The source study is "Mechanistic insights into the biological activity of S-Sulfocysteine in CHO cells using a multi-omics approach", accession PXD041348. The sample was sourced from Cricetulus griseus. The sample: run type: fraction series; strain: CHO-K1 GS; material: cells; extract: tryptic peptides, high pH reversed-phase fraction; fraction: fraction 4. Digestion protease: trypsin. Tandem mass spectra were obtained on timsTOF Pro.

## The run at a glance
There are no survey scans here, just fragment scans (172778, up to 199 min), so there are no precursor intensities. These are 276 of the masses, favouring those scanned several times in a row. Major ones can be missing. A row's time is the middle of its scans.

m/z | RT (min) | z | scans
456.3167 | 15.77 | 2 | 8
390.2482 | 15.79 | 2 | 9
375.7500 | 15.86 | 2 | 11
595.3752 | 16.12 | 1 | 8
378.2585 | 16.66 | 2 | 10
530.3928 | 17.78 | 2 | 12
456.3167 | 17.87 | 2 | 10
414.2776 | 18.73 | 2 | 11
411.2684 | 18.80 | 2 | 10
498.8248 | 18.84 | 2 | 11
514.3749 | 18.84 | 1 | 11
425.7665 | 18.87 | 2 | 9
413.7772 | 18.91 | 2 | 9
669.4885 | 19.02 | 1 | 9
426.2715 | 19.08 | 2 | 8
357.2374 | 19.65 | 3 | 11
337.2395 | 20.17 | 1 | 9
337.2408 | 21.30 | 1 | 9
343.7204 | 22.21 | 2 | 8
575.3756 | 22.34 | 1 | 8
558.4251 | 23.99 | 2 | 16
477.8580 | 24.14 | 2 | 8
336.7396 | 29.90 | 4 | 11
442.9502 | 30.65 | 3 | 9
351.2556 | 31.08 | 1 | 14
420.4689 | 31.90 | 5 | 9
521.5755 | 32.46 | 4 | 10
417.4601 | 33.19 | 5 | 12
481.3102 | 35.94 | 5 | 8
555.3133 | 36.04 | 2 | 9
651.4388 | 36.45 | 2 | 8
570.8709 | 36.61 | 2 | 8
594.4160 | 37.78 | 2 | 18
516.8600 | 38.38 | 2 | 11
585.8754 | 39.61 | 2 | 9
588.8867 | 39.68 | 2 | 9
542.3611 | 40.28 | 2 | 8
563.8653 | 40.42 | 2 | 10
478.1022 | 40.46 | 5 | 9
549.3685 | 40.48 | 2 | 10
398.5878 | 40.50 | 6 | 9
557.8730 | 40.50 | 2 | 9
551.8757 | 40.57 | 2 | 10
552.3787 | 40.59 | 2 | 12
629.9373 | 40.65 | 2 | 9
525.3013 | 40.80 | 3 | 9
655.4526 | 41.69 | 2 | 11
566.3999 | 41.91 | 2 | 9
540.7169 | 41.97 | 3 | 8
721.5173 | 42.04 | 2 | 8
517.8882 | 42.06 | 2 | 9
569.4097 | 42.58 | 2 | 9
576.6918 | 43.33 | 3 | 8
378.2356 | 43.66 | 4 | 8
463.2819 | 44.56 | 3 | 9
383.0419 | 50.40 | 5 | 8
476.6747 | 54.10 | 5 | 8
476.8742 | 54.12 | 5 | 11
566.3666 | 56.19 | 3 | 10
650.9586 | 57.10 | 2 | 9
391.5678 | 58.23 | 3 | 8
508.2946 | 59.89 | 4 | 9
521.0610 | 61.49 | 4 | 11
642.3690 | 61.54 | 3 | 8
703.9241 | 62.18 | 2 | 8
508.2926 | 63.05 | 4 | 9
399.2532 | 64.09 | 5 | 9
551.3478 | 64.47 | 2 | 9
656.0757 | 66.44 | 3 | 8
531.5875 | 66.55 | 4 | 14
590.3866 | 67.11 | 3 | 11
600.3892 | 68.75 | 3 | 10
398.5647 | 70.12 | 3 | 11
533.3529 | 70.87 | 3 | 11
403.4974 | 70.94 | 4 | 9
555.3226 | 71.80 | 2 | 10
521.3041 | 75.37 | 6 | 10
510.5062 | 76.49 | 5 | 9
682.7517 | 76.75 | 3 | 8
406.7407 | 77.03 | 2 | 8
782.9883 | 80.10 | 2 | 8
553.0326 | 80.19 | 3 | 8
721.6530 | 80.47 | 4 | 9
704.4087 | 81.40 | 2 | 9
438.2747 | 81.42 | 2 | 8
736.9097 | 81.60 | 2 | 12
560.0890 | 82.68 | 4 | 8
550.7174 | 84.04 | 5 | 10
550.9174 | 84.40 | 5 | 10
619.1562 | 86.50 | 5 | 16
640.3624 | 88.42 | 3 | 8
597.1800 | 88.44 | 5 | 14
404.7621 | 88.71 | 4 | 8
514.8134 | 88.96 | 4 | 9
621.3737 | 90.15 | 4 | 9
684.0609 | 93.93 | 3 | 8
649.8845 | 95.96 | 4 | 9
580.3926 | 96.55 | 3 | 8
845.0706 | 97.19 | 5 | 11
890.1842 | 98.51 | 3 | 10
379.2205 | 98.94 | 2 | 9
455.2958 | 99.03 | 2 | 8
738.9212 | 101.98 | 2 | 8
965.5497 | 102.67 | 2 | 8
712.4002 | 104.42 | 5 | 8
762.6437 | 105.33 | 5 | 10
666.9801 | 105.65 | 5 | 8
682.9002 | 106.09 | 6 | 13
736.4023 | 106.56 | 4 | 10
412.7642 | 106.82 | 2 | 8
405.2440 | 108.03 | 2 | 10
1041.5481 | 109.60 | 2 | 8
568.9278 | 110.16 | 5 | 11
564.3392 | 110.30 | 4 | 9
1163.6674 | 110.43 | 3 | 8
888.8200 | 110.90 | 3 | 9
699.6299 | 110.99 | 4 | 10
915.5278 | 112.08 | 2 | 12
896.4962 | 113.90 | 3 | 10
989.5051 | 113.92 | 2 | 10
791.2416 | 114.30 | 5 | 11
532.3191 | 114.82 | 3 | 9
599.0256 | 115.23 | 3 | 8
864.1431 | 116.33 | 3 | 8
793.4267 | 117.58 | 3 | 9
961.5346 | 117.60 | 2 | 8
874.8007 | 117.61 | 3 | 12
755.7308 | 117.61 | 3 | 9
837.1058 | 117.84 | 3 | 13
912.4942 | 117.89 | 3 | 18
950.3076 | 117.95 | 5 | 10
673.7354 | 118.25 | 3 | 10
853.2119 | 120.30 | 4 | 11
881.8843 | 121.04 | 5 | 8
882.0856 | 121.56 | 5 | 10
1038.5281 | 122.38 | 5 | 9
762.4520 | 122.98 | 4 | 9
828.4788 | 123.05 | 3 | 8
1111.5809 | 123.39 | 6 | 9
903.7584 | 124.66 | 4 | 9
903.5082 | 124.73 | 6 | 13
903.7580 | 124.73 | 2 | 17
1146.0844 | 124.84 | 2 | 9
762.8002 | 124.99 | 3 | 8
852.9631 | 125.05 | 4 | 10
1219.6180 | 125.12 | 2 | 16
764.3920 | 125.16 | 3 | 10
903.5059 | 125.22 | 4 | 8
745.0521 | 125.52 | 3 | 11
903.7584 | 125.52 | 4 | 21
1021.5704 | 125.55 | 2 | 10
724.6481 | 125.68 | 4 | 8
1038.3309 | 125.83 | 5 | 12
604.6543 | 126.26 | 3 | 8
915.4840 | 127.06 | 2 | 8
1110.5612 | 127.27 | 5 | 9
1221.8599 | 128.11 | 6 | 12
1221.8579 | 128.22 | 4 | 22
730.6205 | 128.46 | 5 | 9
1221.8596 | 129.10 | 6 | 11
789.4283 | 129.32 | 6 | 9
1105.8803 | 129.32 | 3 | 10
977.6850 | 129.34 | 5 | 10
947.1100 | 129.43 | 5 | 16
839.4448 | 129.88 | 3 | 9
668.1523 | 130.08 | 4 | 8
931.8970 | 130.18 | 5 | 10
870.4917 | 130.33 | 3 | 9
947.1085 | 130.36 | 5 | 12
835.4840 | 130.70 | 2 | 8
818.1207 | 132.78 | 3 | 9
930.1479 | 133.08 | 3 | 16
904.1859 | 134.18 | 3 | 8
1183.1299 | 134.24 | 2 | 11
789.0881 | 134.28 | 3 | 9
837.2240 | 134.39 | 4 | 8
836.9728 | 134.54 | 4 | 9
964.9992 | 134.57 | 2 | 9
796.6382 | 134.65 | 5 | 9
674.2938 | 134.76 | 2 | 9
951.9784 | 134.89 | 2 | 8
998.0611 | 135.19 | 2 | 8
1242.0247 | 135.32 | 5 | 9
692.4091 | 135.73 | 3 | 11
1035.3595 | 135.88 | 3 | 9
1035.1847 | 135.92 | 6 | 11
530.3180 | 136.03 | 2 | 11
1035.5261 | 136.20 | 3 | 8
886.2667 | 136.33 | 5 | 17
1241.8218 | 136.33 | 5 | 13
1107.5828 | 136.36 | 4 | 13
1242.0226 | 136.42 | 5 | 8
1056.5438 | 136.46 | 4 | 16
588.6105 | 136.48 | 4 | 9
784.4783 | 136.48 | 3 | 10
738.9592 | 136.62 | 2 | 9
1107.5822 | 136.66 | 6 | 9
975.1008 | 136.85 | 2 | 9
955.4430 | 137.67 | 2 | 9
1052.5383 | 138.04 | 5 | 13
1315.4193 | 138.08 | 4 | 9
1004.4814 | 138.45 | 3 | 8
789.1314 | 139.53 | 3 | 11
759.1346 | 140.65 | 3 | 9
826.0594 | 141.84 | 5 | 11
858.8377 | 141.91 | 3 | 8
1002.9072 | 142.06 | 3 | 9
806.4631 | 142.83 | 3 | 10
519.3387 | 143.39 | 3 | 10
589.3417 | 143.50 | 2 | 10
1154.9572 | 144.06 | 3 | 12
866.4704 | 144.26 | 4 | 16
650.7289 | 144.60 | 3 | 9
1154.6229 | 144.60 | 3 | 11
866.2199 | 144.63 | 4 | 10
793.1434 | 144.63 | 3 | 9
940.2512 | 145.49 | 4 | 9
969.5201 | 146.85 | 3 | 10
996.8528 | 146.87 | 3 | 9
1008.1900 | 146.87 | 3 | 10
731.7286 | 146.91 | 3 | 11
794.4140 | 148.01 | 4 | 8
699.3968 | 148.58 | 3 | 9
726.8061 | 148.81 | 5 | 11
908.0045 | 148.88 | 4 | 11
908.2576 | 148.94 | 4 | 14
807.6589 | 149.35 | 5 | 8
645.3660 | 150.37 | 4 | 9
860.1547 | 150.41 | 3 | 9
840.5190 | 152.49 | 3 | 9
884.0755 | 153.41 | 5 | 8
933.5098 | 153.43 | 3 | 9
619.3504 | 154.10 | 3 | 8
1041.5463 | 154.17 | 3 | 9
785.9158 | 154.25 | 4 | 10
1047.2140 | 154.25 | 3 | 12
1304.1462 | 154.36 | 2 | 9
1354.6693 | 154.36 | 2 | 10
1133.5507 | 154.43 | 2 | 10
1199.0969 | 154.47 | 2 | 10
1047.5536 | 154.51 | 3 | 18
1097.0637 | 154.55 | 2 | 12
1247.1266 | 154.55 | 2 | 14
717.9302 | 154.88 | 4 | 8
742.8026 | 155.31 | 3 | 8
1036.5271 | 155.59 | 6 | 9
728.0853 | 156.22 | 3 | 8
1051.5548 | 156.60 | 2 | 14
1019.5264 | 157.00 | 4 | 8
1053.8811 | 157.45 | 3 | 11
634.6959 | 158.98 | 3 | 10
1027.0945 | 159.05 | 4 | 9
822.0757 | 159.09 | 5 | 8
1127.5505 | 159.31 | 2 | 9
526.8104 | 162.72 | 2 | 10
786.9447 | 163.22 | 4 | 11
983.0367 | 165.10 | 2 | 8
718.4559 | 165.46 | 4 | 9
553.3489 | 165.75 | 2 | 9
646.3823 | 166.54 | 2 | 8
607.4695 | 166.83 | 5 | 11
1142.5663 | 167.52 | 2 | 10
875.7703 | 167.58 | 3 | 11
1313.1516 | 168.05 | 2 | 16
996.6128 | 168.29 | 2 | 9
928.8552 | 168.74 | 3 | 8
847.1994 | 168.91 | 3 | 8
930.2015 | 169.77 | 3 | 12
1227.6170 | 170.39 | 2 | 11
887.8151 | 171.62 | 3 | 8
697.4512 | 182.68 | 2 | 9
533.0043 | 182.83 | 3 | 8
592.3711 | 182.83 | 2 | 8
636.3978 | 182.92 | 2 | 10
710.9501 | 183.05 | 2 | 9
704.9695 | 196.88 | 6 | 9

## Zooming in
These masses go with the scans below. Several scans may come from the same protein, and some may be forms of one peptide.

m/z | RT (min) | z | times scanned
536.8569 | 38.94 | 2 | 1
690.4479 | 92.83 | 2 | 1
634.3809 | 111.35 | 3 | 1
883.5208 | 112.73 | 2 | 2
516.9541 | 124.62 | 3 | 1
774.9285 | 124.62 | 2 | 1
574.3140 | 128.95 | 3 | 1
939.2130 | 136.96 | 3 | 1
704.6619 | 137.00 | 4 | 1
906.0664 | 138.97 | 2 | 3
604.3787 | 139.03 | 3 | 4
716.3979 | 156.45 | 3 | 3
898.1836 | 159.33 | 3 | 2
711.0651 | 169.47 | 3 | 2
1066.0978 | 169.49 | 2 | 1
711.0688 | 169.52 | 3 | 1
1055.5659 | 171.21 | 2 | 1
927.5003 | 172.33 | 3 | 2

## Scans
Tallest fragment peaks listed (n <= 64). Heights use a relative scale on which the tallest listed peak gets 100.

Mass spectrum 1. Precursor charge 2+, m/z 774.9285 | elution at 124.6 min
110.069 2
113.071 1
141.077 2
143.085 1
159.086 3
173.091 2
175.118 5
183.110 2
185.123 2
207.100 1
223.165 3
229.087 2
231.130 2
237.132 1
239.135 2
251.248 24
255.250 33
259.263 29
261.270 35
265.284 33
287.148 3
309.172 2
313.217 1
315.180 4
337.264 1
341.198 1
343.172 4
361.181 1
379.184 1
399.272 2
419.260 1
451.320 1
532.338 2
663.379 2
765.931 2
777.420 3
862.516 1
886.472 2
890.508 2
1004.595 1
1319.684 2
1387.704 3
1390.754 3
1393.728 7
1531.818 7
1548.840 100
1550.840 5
Best candidate: (tmtpro)-NLMNLLAENGR, medium
Protein: ATP synthase peripheral stalk subunit OSCP, mitochondrial (Atp5po, A0A9J7FYF9), if the peptide is right
Fragment ions: y1 = 175.118; b1 = 419.260; b2 = 532.338; b3 = 663.379; b4 = 777.420; a5 = 862.516; y8 = 886.472; b5 = 890.508; parent = 1548.840

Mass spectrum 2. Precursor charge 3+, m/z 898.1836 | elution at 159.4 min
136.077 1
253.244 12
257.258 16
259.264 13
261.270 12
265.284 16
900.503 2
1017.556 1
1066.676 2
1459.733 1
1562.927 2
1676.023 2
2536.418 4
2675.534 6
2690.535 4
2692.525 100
Best candidate: (tmtpro)-EK(tmtpro)LSPLTANLMNLLAENGR, low
Protein: ATP synthase peripheral stalk subunit OSCP, mitochondrial (Atp5po, A0A9J7FYF9), if the peptide is right
Fragment ions: b4 = 1066.676; b9 = 1562.927; b10 = 1676.023; parent = 2692.525

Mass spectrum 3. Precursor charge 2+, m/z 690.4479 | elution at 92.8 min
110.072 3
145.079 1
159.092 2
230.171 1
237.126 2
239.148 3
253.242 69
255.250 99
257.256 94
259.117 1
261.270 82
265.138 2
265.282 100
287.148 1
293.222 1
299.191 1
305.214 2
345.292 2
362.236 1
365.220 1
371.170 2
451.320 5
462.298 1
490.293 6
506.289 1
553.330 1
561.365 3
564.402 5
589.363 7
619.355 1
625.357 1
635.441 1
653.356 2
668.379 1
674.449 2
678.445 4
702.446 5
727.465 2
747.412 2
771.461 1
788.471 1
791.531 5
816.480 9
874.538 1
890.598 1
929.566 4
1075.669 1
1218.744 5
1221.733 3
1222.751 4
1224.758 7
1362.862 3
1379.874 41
Best candidate: (tmtpro)-GQVLNLK(tmtpro), fairly high
Protein: ATP synthase peripheral stalk subunit OSCP, mitochondrial (Atp5po, A0A9J7FYF9)
Fragment ions: intact tag = 305.214; b1 = 362.236; y1 = 451.320; a2 = 462.298; b2 = 490.293; a3 = 561.365; y2 = 564.402; b3 = 589.363; a4 = 674.449; y3 = 678.445; b4 = 702.446; y4 = 791.531; b5 = 816.480; y5 = 890.598; b6 = 929.566

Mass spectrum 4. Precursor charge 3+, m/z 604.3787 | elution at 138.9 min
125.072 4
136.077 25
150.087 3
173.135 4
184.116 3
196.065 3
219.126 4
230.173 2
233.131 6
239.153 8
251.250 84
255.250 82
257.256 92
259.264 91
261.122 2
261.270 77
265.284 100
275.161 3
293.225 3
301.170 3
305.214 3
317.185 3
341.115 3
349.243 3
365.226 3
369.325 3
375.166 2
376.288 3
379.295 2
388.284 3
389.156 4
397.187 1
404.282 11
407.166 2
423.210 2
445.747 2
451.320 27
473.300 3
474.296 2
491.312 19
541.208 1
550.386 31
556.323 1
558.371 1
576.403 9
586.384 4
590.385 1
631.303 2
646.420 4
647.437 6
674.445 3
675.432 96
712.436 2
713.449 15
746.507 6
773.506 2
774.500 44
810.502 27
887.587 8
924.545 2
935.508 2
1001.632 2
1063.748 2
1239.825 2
Best candidate: (tmtpro)-VSLAVLNPYVK(tmtpro), high
Protein: ATP synthase peripheral stalk subunit OSCP, mitochondrial (Atp5po, A0A9J7FYF9)
Fragment ions: imm. Y = 136.077; intact tag = 305.214; internal NPY = 375.166; a1 = 376.288; b1 = 404.282; y1 = 451.320; b2-H2O = 473.300; b2 = 491.312; y2 = 550.386; a3 = 576.403; b3-H2O = 586.384; a4 = 647.437; b4 = 675.432; y3 = 713.449; a5 = 746.507; b5 = 774.500; y4 = 810.502; b6 = 887.587; y5 = 924.545; b7 = 1001.632

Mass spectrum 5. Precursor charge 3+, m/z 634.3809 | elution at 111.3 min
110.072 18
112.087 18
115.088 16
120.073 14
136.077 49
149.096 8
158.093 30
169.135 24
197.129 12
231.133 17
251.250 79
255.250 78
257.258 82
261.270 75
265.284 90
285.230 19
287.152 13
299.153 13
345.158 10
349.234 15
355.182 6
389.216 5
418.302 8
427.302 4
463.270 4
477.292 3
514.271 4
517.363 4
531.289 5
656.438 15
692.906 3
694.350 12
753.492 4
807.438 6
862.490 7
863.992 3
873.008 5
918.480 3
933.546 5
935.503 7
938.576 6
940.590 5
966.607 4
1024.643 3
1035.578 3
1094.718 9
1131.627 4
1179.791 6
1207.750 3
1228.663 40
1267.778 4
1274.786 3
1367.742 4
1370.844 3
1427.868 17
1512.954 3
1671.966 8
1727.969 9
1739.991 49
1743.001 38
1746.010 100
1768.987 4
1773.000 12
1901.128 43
Best candidate: (tmtpro)-LVRPPVQIYGIEGR, high
Protein: ATP synthase peripheral stalk subunit OSCP, mitochondrial (Atp5po, A0A9J7FYF9)
Fragment ions: imm. R-NH3 = 112.087; imm. Y = 136.077; y1-NH3 = 158.093; b1 = 418.302; y5-NH3 = 514.271; b2 = 517.363; y5 = 531.289; b3-NH3 = 656.438; y6 = 694.350; b4-NH3 = 753.492; y7 = 807.438; y8-NH3 = 918.480; y8 = 935.503; b7 = 1094.718; y10 = 1131.627; y11 = 1228.663; y12-NH3 = 1367.742; b9 = 1370.844; b10 = 1427.868; parent = 1901.128

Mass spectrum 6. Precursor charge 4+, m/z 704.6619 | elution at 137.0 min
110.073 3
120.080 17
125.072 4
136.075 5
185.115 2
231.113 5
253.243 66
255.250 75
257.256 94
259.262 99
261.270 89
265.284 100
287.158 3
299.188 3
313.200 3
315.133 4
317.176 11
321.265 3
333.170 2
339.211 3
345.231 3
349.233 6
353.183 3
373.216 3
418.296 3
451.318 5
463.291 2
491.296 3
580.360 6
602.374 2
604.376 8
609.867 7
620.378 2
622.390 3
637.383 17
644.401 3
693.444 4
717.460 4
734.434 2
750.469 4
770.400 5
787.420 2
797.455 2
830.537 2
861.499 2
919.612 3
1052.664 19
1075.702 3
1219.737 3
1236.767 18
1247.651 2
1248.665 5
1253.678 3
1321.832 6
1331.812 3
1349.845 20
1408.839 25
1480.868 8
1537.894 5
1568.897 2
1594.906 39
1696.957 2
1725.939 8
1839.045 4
Best candidate: (tmtpro)-VK(tmtpro)TDPSIMGGMIVQIGEK(tmtpro), high
Protein: ATP synthase peripheral stalk subunit OSCP, mitochondrial (Atp5po, A0A9J7FYF9)
Fragment ions: y1 = 451.318; y2 = 580.360; b6-H2O^2 = 609.867; y3 = 637.383; y4 = 750.469; y5-NH3 = 861.499; b3-H2O = 919.612; b4 = 1052.664; b6-NH3 = 1219.737; b6 = 1236.767; a7 = 1321.832; b7-H2O = 1331.812; b7 = 1349.845; b8 = 1480.868; b9 = 1537.894; b10 = 1594.906; b11 = 1725.939; b12 = 1839.045

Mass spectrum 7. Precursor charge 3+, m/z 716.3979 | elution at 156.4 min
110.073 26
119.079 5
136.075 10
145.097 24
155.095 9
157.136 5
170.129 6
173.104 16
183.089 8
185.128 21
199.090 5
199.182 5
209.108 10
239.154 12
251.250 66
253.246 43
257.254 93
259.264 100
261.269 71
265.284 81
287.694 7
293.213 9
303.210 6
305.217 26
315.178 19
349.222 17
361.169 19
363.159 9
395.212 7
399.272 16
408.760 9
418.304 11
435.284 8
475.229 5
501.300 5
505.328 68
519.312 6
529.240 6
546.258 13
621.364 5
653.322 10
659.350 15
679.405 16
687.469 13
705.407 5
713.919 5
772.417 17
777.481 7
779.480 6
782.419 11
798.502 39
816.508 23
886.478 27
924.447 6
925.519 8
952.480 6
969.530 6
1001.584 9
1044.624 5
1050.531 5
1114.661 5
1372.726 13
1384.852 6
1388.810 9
Best candidate: (tmtpro)-LSPLTANLM(ox)NLLAENGR, high
Protein: ATP synthase peripheral stalk subunit OSCP, mitochondrial (Atp5po, A0A9J7FYF9)
Fragment ions: b1 = 418.304; y4 = 475.229; b2 = 505.328; y5-NH3 = 529.240; y5 = 546.258; y6 = 659.350; y7 = 772.417; b5-H2O = 798.502; b5 = 816.508; y8 = 886.478; b7 = 1001.584; b8 = 1114.661

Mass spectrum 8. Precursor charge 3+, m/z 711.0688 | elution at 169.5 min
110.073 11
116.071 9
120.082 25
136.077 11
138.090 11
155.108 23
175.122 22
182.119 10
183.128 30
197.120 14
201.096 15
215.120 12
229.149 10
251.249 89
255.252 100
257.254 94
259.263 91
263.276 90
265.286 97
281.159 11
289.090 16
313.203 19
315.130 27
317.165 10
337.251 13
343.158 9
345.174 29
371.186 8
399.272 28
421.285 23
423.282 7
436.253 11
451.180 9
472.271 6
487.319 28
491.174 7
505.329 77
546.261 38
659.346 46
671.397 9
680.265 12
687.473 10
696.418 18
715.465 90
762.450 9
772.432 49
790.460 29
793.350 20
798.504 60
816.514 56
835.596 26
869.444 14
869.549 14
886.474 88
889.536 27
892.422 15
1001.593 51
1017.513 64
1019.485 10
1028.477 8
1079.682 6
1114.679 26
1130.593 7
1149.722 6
Against scan 7, the neutral mass is about 15.99 Da lighter. Recurring here: that scan's b2, b5, b7, b8, y5, y6, y7 and y8.
Best candidate: (tmtpro)-LSPLTANLMNLLAENGR, high
Protein: ATP synthase peripheral stalk subunit OSCP, mitochondrial (Atp5po, A0A9J7FYF9)
Fragment ions: internal AEN = 315.130; b2-H2O = 487.319; b2 = 505.329; y5 = 546.261; y6 = 659.346; a4 = 687.473; b4 = 715.465; y7 = 772.432; b5-H2O = 798.504; b5 = 816.514; y8-NH3 = 869.444; b6-H2O = 869.549; y8 = 886.474; b7 = 1001.593; y9 = 1017.513; b8 = 1114.679; y10 = 1130.593

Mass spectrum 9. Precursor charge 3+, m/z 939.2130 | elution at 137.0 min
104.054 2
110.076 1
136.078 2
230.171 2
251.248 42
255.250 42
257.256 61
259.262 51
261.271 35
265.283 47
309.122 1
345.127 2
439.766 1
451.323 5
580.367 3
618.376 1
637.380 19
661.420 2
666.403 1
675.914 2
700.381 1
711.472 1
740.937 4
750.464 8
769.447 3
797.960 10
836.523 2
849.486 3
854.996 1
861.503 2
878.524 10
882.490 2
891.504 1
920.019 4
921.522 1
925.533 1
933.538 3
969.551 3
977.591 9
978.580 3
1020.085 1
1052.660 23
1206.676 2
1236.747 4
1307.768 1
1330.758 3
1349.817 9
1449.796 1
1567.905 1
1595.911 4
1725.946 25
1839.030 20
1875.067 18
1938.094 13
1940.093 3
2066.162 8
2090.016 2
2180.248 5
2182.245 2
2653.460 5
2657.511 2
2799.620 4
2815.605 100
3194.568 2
The same neutral mass as scan 6, in a different charge state and at about the same time. The peaks in common include that scan's b6, b7, b11, b12, y1, y2, y3 and y4.
Best candidate: (tmtpro)-VK(tmtpro)TDPSIMGGMIVQIGEK(tmtpro), high
Protein: ATP synthase peripheral stalk subunit OSCP, mitochondrial (Atp5po, A0A9J7FYF9)
Fragment ions: imm. M = 104.054; y5^2 = 439.766; y1 = 451.323; y2 = 580.367; y3 = 637.380; b7-H2O^2 = 666.403; b8^2 = 740.937; y4 = 750.464; b9^2 = 769.447; b10^2 = 797.960; y5-NH3 = 861.503; y5 = 878.524; y14^2 = 882.490; b12^2 = 920.019; parent-NH3^3 = 933.538; b13^2 = 969.551; y6 = 977.591; b4 = 1052.660; y17^2 = 1206.676; b6 = 1236.747; b7 = 1349.817; y11-NH3 = 1449.796; b11 = 1725.946; b12 = 1839.030; b13 = 1938.094; b14 = 2066.162; parent = 2815.605

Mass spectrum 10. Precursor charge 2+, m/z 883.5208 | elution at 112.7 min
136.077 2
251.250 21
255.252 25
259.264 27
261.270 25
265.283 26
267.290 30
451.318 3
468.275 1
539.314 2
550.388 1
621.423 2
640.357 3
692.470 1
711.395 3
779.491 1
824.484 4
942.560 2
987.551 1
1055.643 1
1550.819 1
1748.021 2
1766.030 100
Best candidate: (tmtpro)-YATALYSAAVK(tmtpro), fairly high
Protein: ATP synthase peripheral stalk subunit OSCP, mitochondrial (Atp5po, A0A9J7FYF9)
Fragment ions: imm. Y = 136.077; y1 = 451.318; b1 = 468.275; b2 = 539.314; y2 = 550.388; y3 = 621.423; b3 = 640.357; y4 = 692.470; b4 = 711.395; y5 = 779.491; b5 = 824.484; y6 = 942.560; b6 = 987.551; y7 = 1055.643; parent = 1766.030

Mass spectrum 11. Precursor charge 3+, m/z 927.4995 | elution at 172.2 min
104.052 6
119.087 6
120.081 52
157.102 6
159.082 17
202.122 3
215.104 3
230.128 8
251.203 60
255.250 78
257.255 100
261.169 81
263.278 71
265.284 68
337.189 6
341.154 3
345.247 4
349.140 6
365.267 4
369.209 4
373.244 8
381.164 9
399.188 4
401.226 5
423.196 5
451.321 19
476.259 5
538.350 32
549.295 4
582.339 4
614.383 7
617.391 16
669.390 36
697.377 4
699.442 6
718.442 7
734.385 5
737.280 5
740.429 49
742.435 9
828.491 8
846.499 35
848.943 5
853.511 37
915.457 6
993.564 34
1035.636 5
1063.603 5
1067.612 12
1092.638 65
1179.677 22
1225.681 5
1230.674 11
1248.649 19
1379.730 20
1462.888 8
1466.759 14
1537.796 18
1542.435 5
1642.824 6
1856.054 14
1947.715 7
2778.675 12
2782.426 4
Best candidate: (tmtpro)-NVVTQFVSSMSASADVLAMSK(tmtpro), high
Protein: Cytochrome b-c1 complex subunit Rieske, mitochondrial (LOC100759002, A0A8C2LKR8)
Fragment ions: imm. M = 104.052; imm. F = 120.081; internal DV = 215.104; y2-NH3^2 = 261.169; y1 = 451.321; y2 = 538.350; b3 = 617.391; y3 = 669.390; b4 = 718.442; y4 = 740.429; b5-H2O = 828.491; b5 = 846.499; y5 = 853.511; b6 = 993.564; y7 = 1067.612; b7 = 1092.638; b8 = 1179.677; y9 = 1225.681; b10-H2O = 1379.730; b11-H2O = 1466.759; b12-H2O = 1537.796; b13 = 1642.824

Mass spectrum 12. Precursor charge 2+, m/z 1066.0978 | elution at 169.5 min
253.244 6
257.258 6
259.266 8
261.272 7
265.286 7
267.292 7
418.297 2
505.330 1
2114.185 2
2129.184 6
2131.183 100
Best candidate: (tmtpro)-LSPLTANLMNLLAENGR, low
Protein: ATP synthase peripheral stalk subunit OSCP, mitochondrial (Atp5po, A0A9J7FYF9), if the peptide is right
Fragment ions: b1 = 418.297; b2 = 505.330; parent = 2131.183

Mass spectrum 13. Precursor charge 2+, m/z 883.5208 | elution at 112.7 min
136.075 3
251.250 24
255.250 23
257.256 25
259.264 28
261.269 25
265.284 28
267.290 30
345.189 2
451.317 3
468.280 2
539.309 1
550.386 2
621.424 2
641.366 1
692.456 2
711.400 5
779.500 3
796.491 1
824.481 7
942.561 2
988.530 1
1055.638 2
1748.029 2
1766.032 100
The same precursor as scan 10 and at about the same time. Recurring here: that scan's b5, y1, y2, y3, y4, y5, y6 and y7.
Best candidate: (tmtpro)-YATALYSAAVK(tmtpro), fairly high
Protein: ATP synthase peripheral stalk subunit OSCP, mitochondrial (Atp5po, A0A9J7FYF9)
Fragment ions: imm. Y = 136.075; y1 = 451.317; b1 = 468.280; b2 = 539.309; y2 = 550.386; y3 = 621.424; y10-NH3^2 = 641.366; y4 = 692.456; b4 = 711.400; y5 = 779.500; a5 = 796.491; b5 = 824.481; y6 = 942.561; y7 = 1055.638; parent = 1766.032

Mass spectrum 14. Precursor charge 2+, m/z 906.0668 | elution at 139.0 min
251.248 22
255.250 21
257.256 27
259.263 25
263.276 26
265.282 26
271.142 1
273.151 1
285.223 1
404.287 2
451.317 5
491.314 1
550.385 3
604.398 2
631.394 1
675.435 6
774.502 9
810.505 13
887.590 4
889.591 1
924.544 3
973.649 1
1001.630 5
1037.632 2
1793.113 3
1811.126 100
Same neutral mass as scan 4, in a different charge state and at about the same time. Shared peaks include scan 4's b4, b5, b6, b7, y1, y2, y4 and y5.
Best candidate: (tmtpro)-VSLAVLNPYVK(tmtpro), high
Protein: ATP synthase peripheral stalk subunit OSCP, mitochondrial (Atp5po, A0A9J7FYF9)
Fragment ions: b1 = 404.287; y1 = 451.317; b2 = 491.314; y2 = 550.385; b3 = 604.398; b4 = 675.435; b5 = 774.502; y4 = 810.505; b6 = 887.590; y5 = 924.544; b7 = 1001.630; y6 = 1037.632; parent = 1811.126

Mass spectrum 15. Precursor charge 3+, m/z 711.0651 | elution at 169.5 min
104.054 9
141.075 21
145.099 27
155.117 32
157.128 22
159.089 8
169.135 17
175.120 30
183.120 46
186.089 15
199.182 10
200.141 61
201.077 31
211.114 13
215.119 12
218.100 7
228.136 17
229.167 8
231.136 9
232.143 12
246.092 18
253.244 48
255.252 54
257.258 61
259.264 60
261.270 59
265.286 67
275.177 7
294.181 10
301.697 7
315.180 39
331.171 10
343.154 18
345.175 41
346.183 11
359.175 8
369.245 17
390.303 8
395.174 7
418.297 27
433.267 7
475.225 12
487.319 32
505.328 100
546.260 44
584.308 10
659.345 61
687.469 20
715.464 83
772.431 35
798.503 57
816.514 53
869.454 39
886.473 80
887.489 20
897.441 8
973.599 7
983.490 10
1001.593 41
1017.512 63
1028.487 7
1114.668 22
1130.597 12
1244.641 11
The same precursor as scan 8 and at about the same time. Recurring here: that scan's b7, b8, y5, y6, y7, y8, y9 and y10.
Best candidate: (tmtpro)-LSPLTANLMNLLAENGR, high
Protein: ATP synthase peripheral stalk subunit OSCP, mitochondrial (Atp5po, A0A9J7FYF9)
Fragment ions: imm. M = 104.054; y1 = 175.120; internal AN = 186.089; internal NL-CO = 200.141; internal NL = 228.136; y2 = 232.143; internal MN = 246.092; y3 = 346.183; internal NLM = 359.175; a1 = 390.303; b1 = 418.297; y4 = 475.225; b2-H2O = 487.319; b2 = 505.328; y5 = 546.260; y6 = 659.345; a4 = 687.469; b4 = 715.464; y7 = 772.431; b5-H2O = 798.503; b5 = 816.514; y8-NH3 = 869.454; y8 = 886.473; a7 = 973.599; b7 = 1001.593; y9 = 1017.512; b8 = 1114.668; y10 = 1130.597; y11 = 1244.641

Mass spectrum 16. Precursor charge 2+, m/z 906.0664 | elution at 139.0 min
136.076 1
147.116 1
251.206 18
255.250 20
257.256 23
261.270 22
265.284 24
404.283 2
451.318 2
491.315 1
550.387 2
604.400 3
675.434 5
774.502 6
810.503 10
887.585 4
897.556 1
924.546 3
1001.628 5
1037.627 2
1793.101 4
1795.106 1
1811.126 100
The same precursor as scan 14 and at about the same time. Recurring here: that scan's b5, b6, b7, y1, y2, y4, y5 and y6.
Best candidate: (tmtpro)-VSLAVLNPYVK(tmtpro), high
Protein: ATP synthase peripheral stalk subunit OSCP, mitochondrial (Atp5po, A0A9J7FYF9)
Fragment ions: imm. Y = 136.076; b1 = 404.283; y1 = 451.318; b2 = 491.315; y2 = 550.387; b3 = 604.400; b4 = 675.434; b5 = 774.502; y4 = 810.503; b6 = 887.585; parent-NH3^2 = 897.556; y5 = 924.546; b7 = 1001.628; y6 = 1037.627; parent = 1811.126

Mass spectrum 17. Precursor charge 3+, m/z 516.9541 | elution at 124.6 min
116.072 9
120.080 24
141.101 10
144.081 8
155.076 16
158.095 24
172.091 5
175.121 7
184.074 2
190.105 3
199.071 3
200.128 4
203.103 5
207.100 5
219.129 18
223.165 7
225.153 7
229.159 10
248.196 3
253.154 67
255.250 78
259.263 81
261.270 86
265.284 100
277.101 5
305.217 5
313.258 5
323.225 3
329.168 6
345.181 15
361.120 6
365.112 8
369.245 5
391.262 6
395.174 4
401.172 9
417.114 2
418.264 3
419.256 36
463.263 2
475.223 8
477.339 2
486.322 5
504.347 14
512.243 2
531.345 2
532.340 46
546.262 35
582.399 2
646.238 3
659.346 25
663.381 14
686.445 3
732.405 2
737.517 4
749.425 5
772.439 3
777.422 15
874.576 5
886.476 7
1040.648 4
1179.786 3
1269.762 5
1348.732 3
Compared with scan 15, the neutral mass is about 582.33 Da lighter. Recurring here: that scan's y1, y4, y5, y6 and y8. Shifted by that mass: that scan's b7 to 419.256 (b1 here), b8 to 532.340 (b2 here).
Best candidate: (tmtpro)-NLMNLLAENGR, high
Protein: ATP synthase peripheral stalk subunit OSCP, mitochondrial (Atp5po, A0A9J7FYF9)
Fragment ions: y1-NH3 = 158.095; y1 = 175.121; a1 = 391.262; b1 = 419.256; y4 = 475.223; a2 = 504.347; b2 = 532.340; y5 = 546.262; y6 = 659.346; b3 = 663.381; a4 = 749.425; b4 = 777.422; y8 = 886.476

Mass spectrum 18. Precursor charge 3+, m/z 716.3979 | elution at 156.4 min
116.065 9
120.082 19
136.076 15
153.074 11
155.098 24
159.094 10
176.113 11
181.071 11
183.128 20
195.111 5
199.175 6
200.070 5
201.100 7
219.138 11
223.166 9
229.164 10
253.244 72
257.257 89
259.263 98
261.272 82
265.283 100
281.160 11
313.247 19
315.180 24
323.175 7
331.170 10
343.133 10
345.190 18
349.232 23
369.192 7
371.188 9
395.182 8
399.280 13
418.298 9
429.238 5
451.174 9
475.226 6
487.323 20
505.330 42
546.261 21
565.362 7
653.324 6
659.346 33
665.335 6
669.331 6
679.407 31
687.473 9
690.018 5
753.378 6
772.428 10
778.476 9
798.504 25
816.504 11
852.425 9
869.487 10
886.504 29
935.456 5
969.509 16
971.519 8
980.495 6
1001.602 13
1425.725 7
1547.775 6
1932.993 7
Same precursor as scan 7 and at about the same time. Shared peaks include that scan's b1, b2, b5, b7, y4, y5, y6 and y7.
Best candidate: (tmtpro)-LSPLTANLM(ox)NLLAENGR, high
Protein: ATP synthase peripheral stalk subunit OSCP, mitochondrial (Atp5po, A0A9J7FYF9)
Fragment ions: b1 = 418.298; y4 = 475.226; b2-H2O = 487.323; b2 = 505.330; y5 = 546.261; y6 = 659.346; y7 = 772.428; b5-H2O = 798.504; b5 = 816.504; y9-CH4SO = 969.509; b7 = 1001.602

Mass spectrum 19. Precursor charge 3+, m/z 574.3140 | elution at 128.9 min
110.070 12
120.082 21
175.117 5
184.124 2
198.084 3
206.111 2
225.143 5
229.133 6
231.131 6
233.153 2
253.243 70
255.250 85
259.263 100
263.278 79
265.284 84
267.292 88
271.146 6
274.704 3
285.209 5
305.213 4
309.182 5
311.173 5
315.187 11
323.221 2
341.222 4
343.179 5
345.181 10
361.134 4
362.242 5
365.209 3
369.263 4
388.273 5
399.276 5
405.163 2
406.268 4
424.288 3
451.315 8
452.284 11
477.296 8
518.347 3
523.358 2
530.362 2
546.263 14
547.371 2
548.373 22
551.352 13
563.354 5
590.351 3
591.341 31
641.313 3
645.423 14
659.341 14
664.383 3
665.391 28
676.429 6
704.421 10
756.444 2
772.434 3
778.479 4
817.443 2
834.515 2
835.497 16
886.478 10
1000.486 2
Compared with scan 17, this peptide measures about 172.08 Da heavier. The peaks in common include scan 17's y1, y5, y6 and y8. Moved by the same mass: that scan's b1 to 591.341 (b3 here), b2 to 704.421 (b4 here).
Best candidate: (tmtpro)-TANLMNLLAENGR, fairly high
Protein: ATP synthase peripheral stalk subunit OSCP, mitochondrial (Atp5po, A0A9J7FYF9)
Fragment ions: y1 = 175.117; intact tag = 305.213; b1 = 406.268; b2 = 477.296; y5 = 546.263; a3 = 563.354; b3 = 591.341; y6 = 659.341; a4 = 676.429; b4 = 704.421; y7 = 772.434; b5-H2O = 817.443; y8 = 886.478; y9-NH3 = 1000.486

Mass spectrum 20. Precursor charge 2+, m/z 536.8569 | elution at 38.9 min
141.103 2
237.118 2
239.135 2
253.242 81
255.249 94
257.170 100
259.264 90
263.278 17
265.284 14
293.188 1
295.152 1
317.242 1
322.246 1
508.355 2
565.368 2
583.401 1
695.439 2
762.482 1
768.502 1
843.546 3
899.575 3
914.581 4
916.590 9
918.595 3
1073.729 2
Best candidate: no reliable match

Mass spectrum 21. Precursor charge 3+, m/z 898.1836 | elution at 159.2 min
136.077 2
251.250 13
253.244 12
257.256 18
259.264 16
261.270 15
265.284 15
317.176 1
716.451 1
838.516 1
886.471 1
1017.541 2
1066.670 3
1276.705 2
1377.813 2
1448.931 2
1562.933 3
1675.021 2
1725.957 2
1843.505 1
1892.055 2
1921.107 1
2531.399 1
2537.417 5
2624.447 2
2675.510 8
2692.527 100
Against scan 8, the neutral mass is about 561.34 Da heavier. Shared peaks include scan 8's y8. Shifted by that mass: that scan's b2 to 1066.670 (b4 here), b7 to 1562.933 (b9 here).
Best candidate: (tmtpro)-EK(tmtpro)LSPLTANLMNLLAENGR, fairly high
Protein: ATP synthase peripheral stalk subunit OSCP, mitochondrial (Atp5po, A0A9J7FYF9)
Fragment ions: b10^2 = 838.516; y8 = 886.471; b4 = 1066.670; b9 = 1562.933; b12 = 1921.107; parent = 2692.527

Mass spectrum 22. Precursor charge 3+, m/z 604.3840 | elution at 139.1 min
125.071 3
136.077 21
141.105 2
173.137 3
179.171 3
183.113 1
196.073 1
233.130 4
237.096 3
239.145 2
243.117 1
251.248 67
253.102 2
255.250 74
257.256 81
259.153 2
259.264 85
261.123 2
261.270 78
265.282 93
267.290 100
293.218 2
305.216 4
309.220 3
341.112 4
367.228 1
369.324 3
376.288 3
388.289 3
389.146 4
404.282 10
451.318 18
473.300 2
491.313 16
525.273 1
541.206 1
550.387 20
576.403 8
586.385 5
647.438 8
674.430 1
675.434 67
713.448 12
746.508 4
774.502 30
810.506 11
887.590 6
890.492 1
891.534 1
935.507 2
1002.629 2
Same neutral mass as scan 14, in a different charge state and at about the same time. The peaks in common include scan 14's b1, b2, b4, b5, b6, y1, y2 and y4.
Best candidate: (tmtpro)-VSLAVLNPYVK(tmtpro), high
Protein: ATP synthase peripheral stalk subunit OSCP, mitochondrial (Atp5po, A0A9J7FYF9)
Fragment ions: imm. Y = 136.077; intact tag = 305.216; a1 = 376.288; b1 = 404.282; y1 = 451.318; b2-H2O = 473.300; b2 = 491.313; y2 = 550.387; a3 = 576.403; b3-H2O = 586.385; a4 = 647.438; b4 = 675.434; y3 = 713.448; a5 = 746.508; b5 = 774.502; y4 = 810.506; b6 = 887.590

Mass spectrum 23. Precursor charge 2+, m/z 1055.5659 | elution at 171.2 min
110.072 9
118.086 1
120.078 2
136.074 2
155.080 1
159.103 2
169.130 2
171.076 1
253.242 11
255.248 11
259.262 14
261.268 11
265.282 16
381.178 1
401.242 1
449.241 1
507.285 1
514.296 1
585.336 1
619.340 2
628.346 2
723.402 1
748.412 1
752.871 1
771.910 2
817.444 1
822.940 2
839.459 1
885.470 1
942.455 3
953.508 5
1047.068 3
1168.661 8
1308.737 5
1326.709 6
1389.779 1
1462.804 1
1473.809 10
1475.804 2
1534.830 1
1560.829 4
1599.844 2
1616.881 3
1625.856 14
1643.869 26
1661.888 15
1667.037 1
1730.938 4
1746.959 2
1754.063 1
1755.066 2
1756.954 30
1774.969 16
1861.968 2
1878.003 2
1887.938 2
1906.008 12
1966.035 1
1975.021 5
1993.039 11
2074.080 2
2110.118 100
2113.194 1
Best candidate: (tmtpro)-LDNTHGIISAFSTIMSV, high
Protein: ATP synthase peripheral stalk subunit OSCP, mitochondrial (Atp5po, A0A9J7FYF9)
Fragment ions: imm. H = 110.072; y1 = 118.086; imm. F = 120.078; y4 = 449.241; b9-H2O^2 = 619.340; b9^2 = 628.346; b4 = 748.412; b12-H2O^2 = 771.910; b13-NH3^2 = 822.940; b5 = 885.470; y9 = 942.455; b15^2 = 953.508; parent-NH3^2 = 1047.068; b8 = 1168.661; b10-H2O = 1308.737; b10 = 1326.709; b11 = 1473.809; b12 = 1560.829; b13-H2O = 1643.869; b13 = 1661.888; a14 = 1746.959; b14-H2O = 1756.954; b14 = 1774.969; a15 = 1878.003; b15 = 1906.008; b16-H2O = 1975.021; b16 = 1993.039; parent = 2110.118

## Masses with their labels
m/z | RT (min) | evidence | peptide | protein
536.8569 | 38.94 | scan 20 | unlabelled | -
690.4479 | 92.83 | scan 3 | (tmtpro)-GQVLNLK(tmtpro) | Atp5po
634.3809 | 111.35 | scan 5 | (tmtpro)-LVRPPVQIYGIEGR | Atp5po
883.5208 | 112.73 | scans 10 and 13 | (tmtpro)-YATALYSAAVK(tmtpro) | Atp5po
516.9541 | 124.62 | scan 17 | (tmtpro)-NLMNLLAENGR | Atp5po
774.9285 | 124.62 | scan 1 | (tmtpro)-NLMNLLAENGR (uncertain) | Atp5po, if the peptide is right
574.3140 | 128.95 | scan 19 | (tmtpro)-TANLMNLLAENGR | Atp5po
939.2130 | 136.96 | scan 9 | (tmtpro)-VK(tmtpro)TDPSIMGGMIVQIGEK(tmtpro) | Atp5po
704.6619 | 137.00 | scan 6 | (tmtpro)-VK(tmtpro)TDPSIMGGMIVQIGEK(tmtpro) | Atp5po
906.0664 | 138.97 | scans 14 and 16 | (tmtpro)-VSLAVLNPYVK(tmtpro) | Atp5po
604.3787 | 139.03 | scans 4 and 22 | (tmtpro)-VSLAVLNPYVK(tmtpro) | Atp5po
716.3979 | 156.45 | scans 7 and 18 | (tmtpro)-LSPLTANLM(ox)NLLAENGR | Atp5po
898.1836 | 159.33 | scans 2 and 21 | (tmtpro)-EK(tmtpro)LSPLTANLMNLLAENGR | Atp5po
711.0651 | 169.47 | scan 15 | (tmtpro)-LSPLTANLMNLLAENGR | Atp5po
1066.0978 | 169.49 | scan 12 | (tmtpro)-LSPLTANLMNLLAENGR (uncertain) | Atp5po, if the peptide is right
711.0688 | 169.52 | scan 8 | (tmtpro)-LSPLTANLMNLLAENGR | Atp5po
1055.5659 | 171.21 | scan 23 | (tmtpro)-LDNTHGIISAFSTIMSV | Atp5po
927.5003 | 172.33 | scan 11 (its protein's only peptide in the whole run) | (tmtpro)-NVVTQFVSSMSASADVLAMSK(tmtpro) | Cytochrome b-c1 complex subunit Rieske, mitochondrial (A0A8C2LKR8) (rests on one peptide)

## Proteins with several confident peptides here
- Scans 3, 4, 5, 6, 7, 8, 9, 10, 13, 14, 15, 16, 17, 18, 19, 21, 22 and 23: 10 peptides of ATP synthase peripheral stalk subunit OSCP, mitochondrial (Atp5po, A0A9J7FYF9). These scans cover residues 70-94, 117-127, 142-177 and 211-235 of its 256 residues. Scans 1, 2 and 12 may belong here too.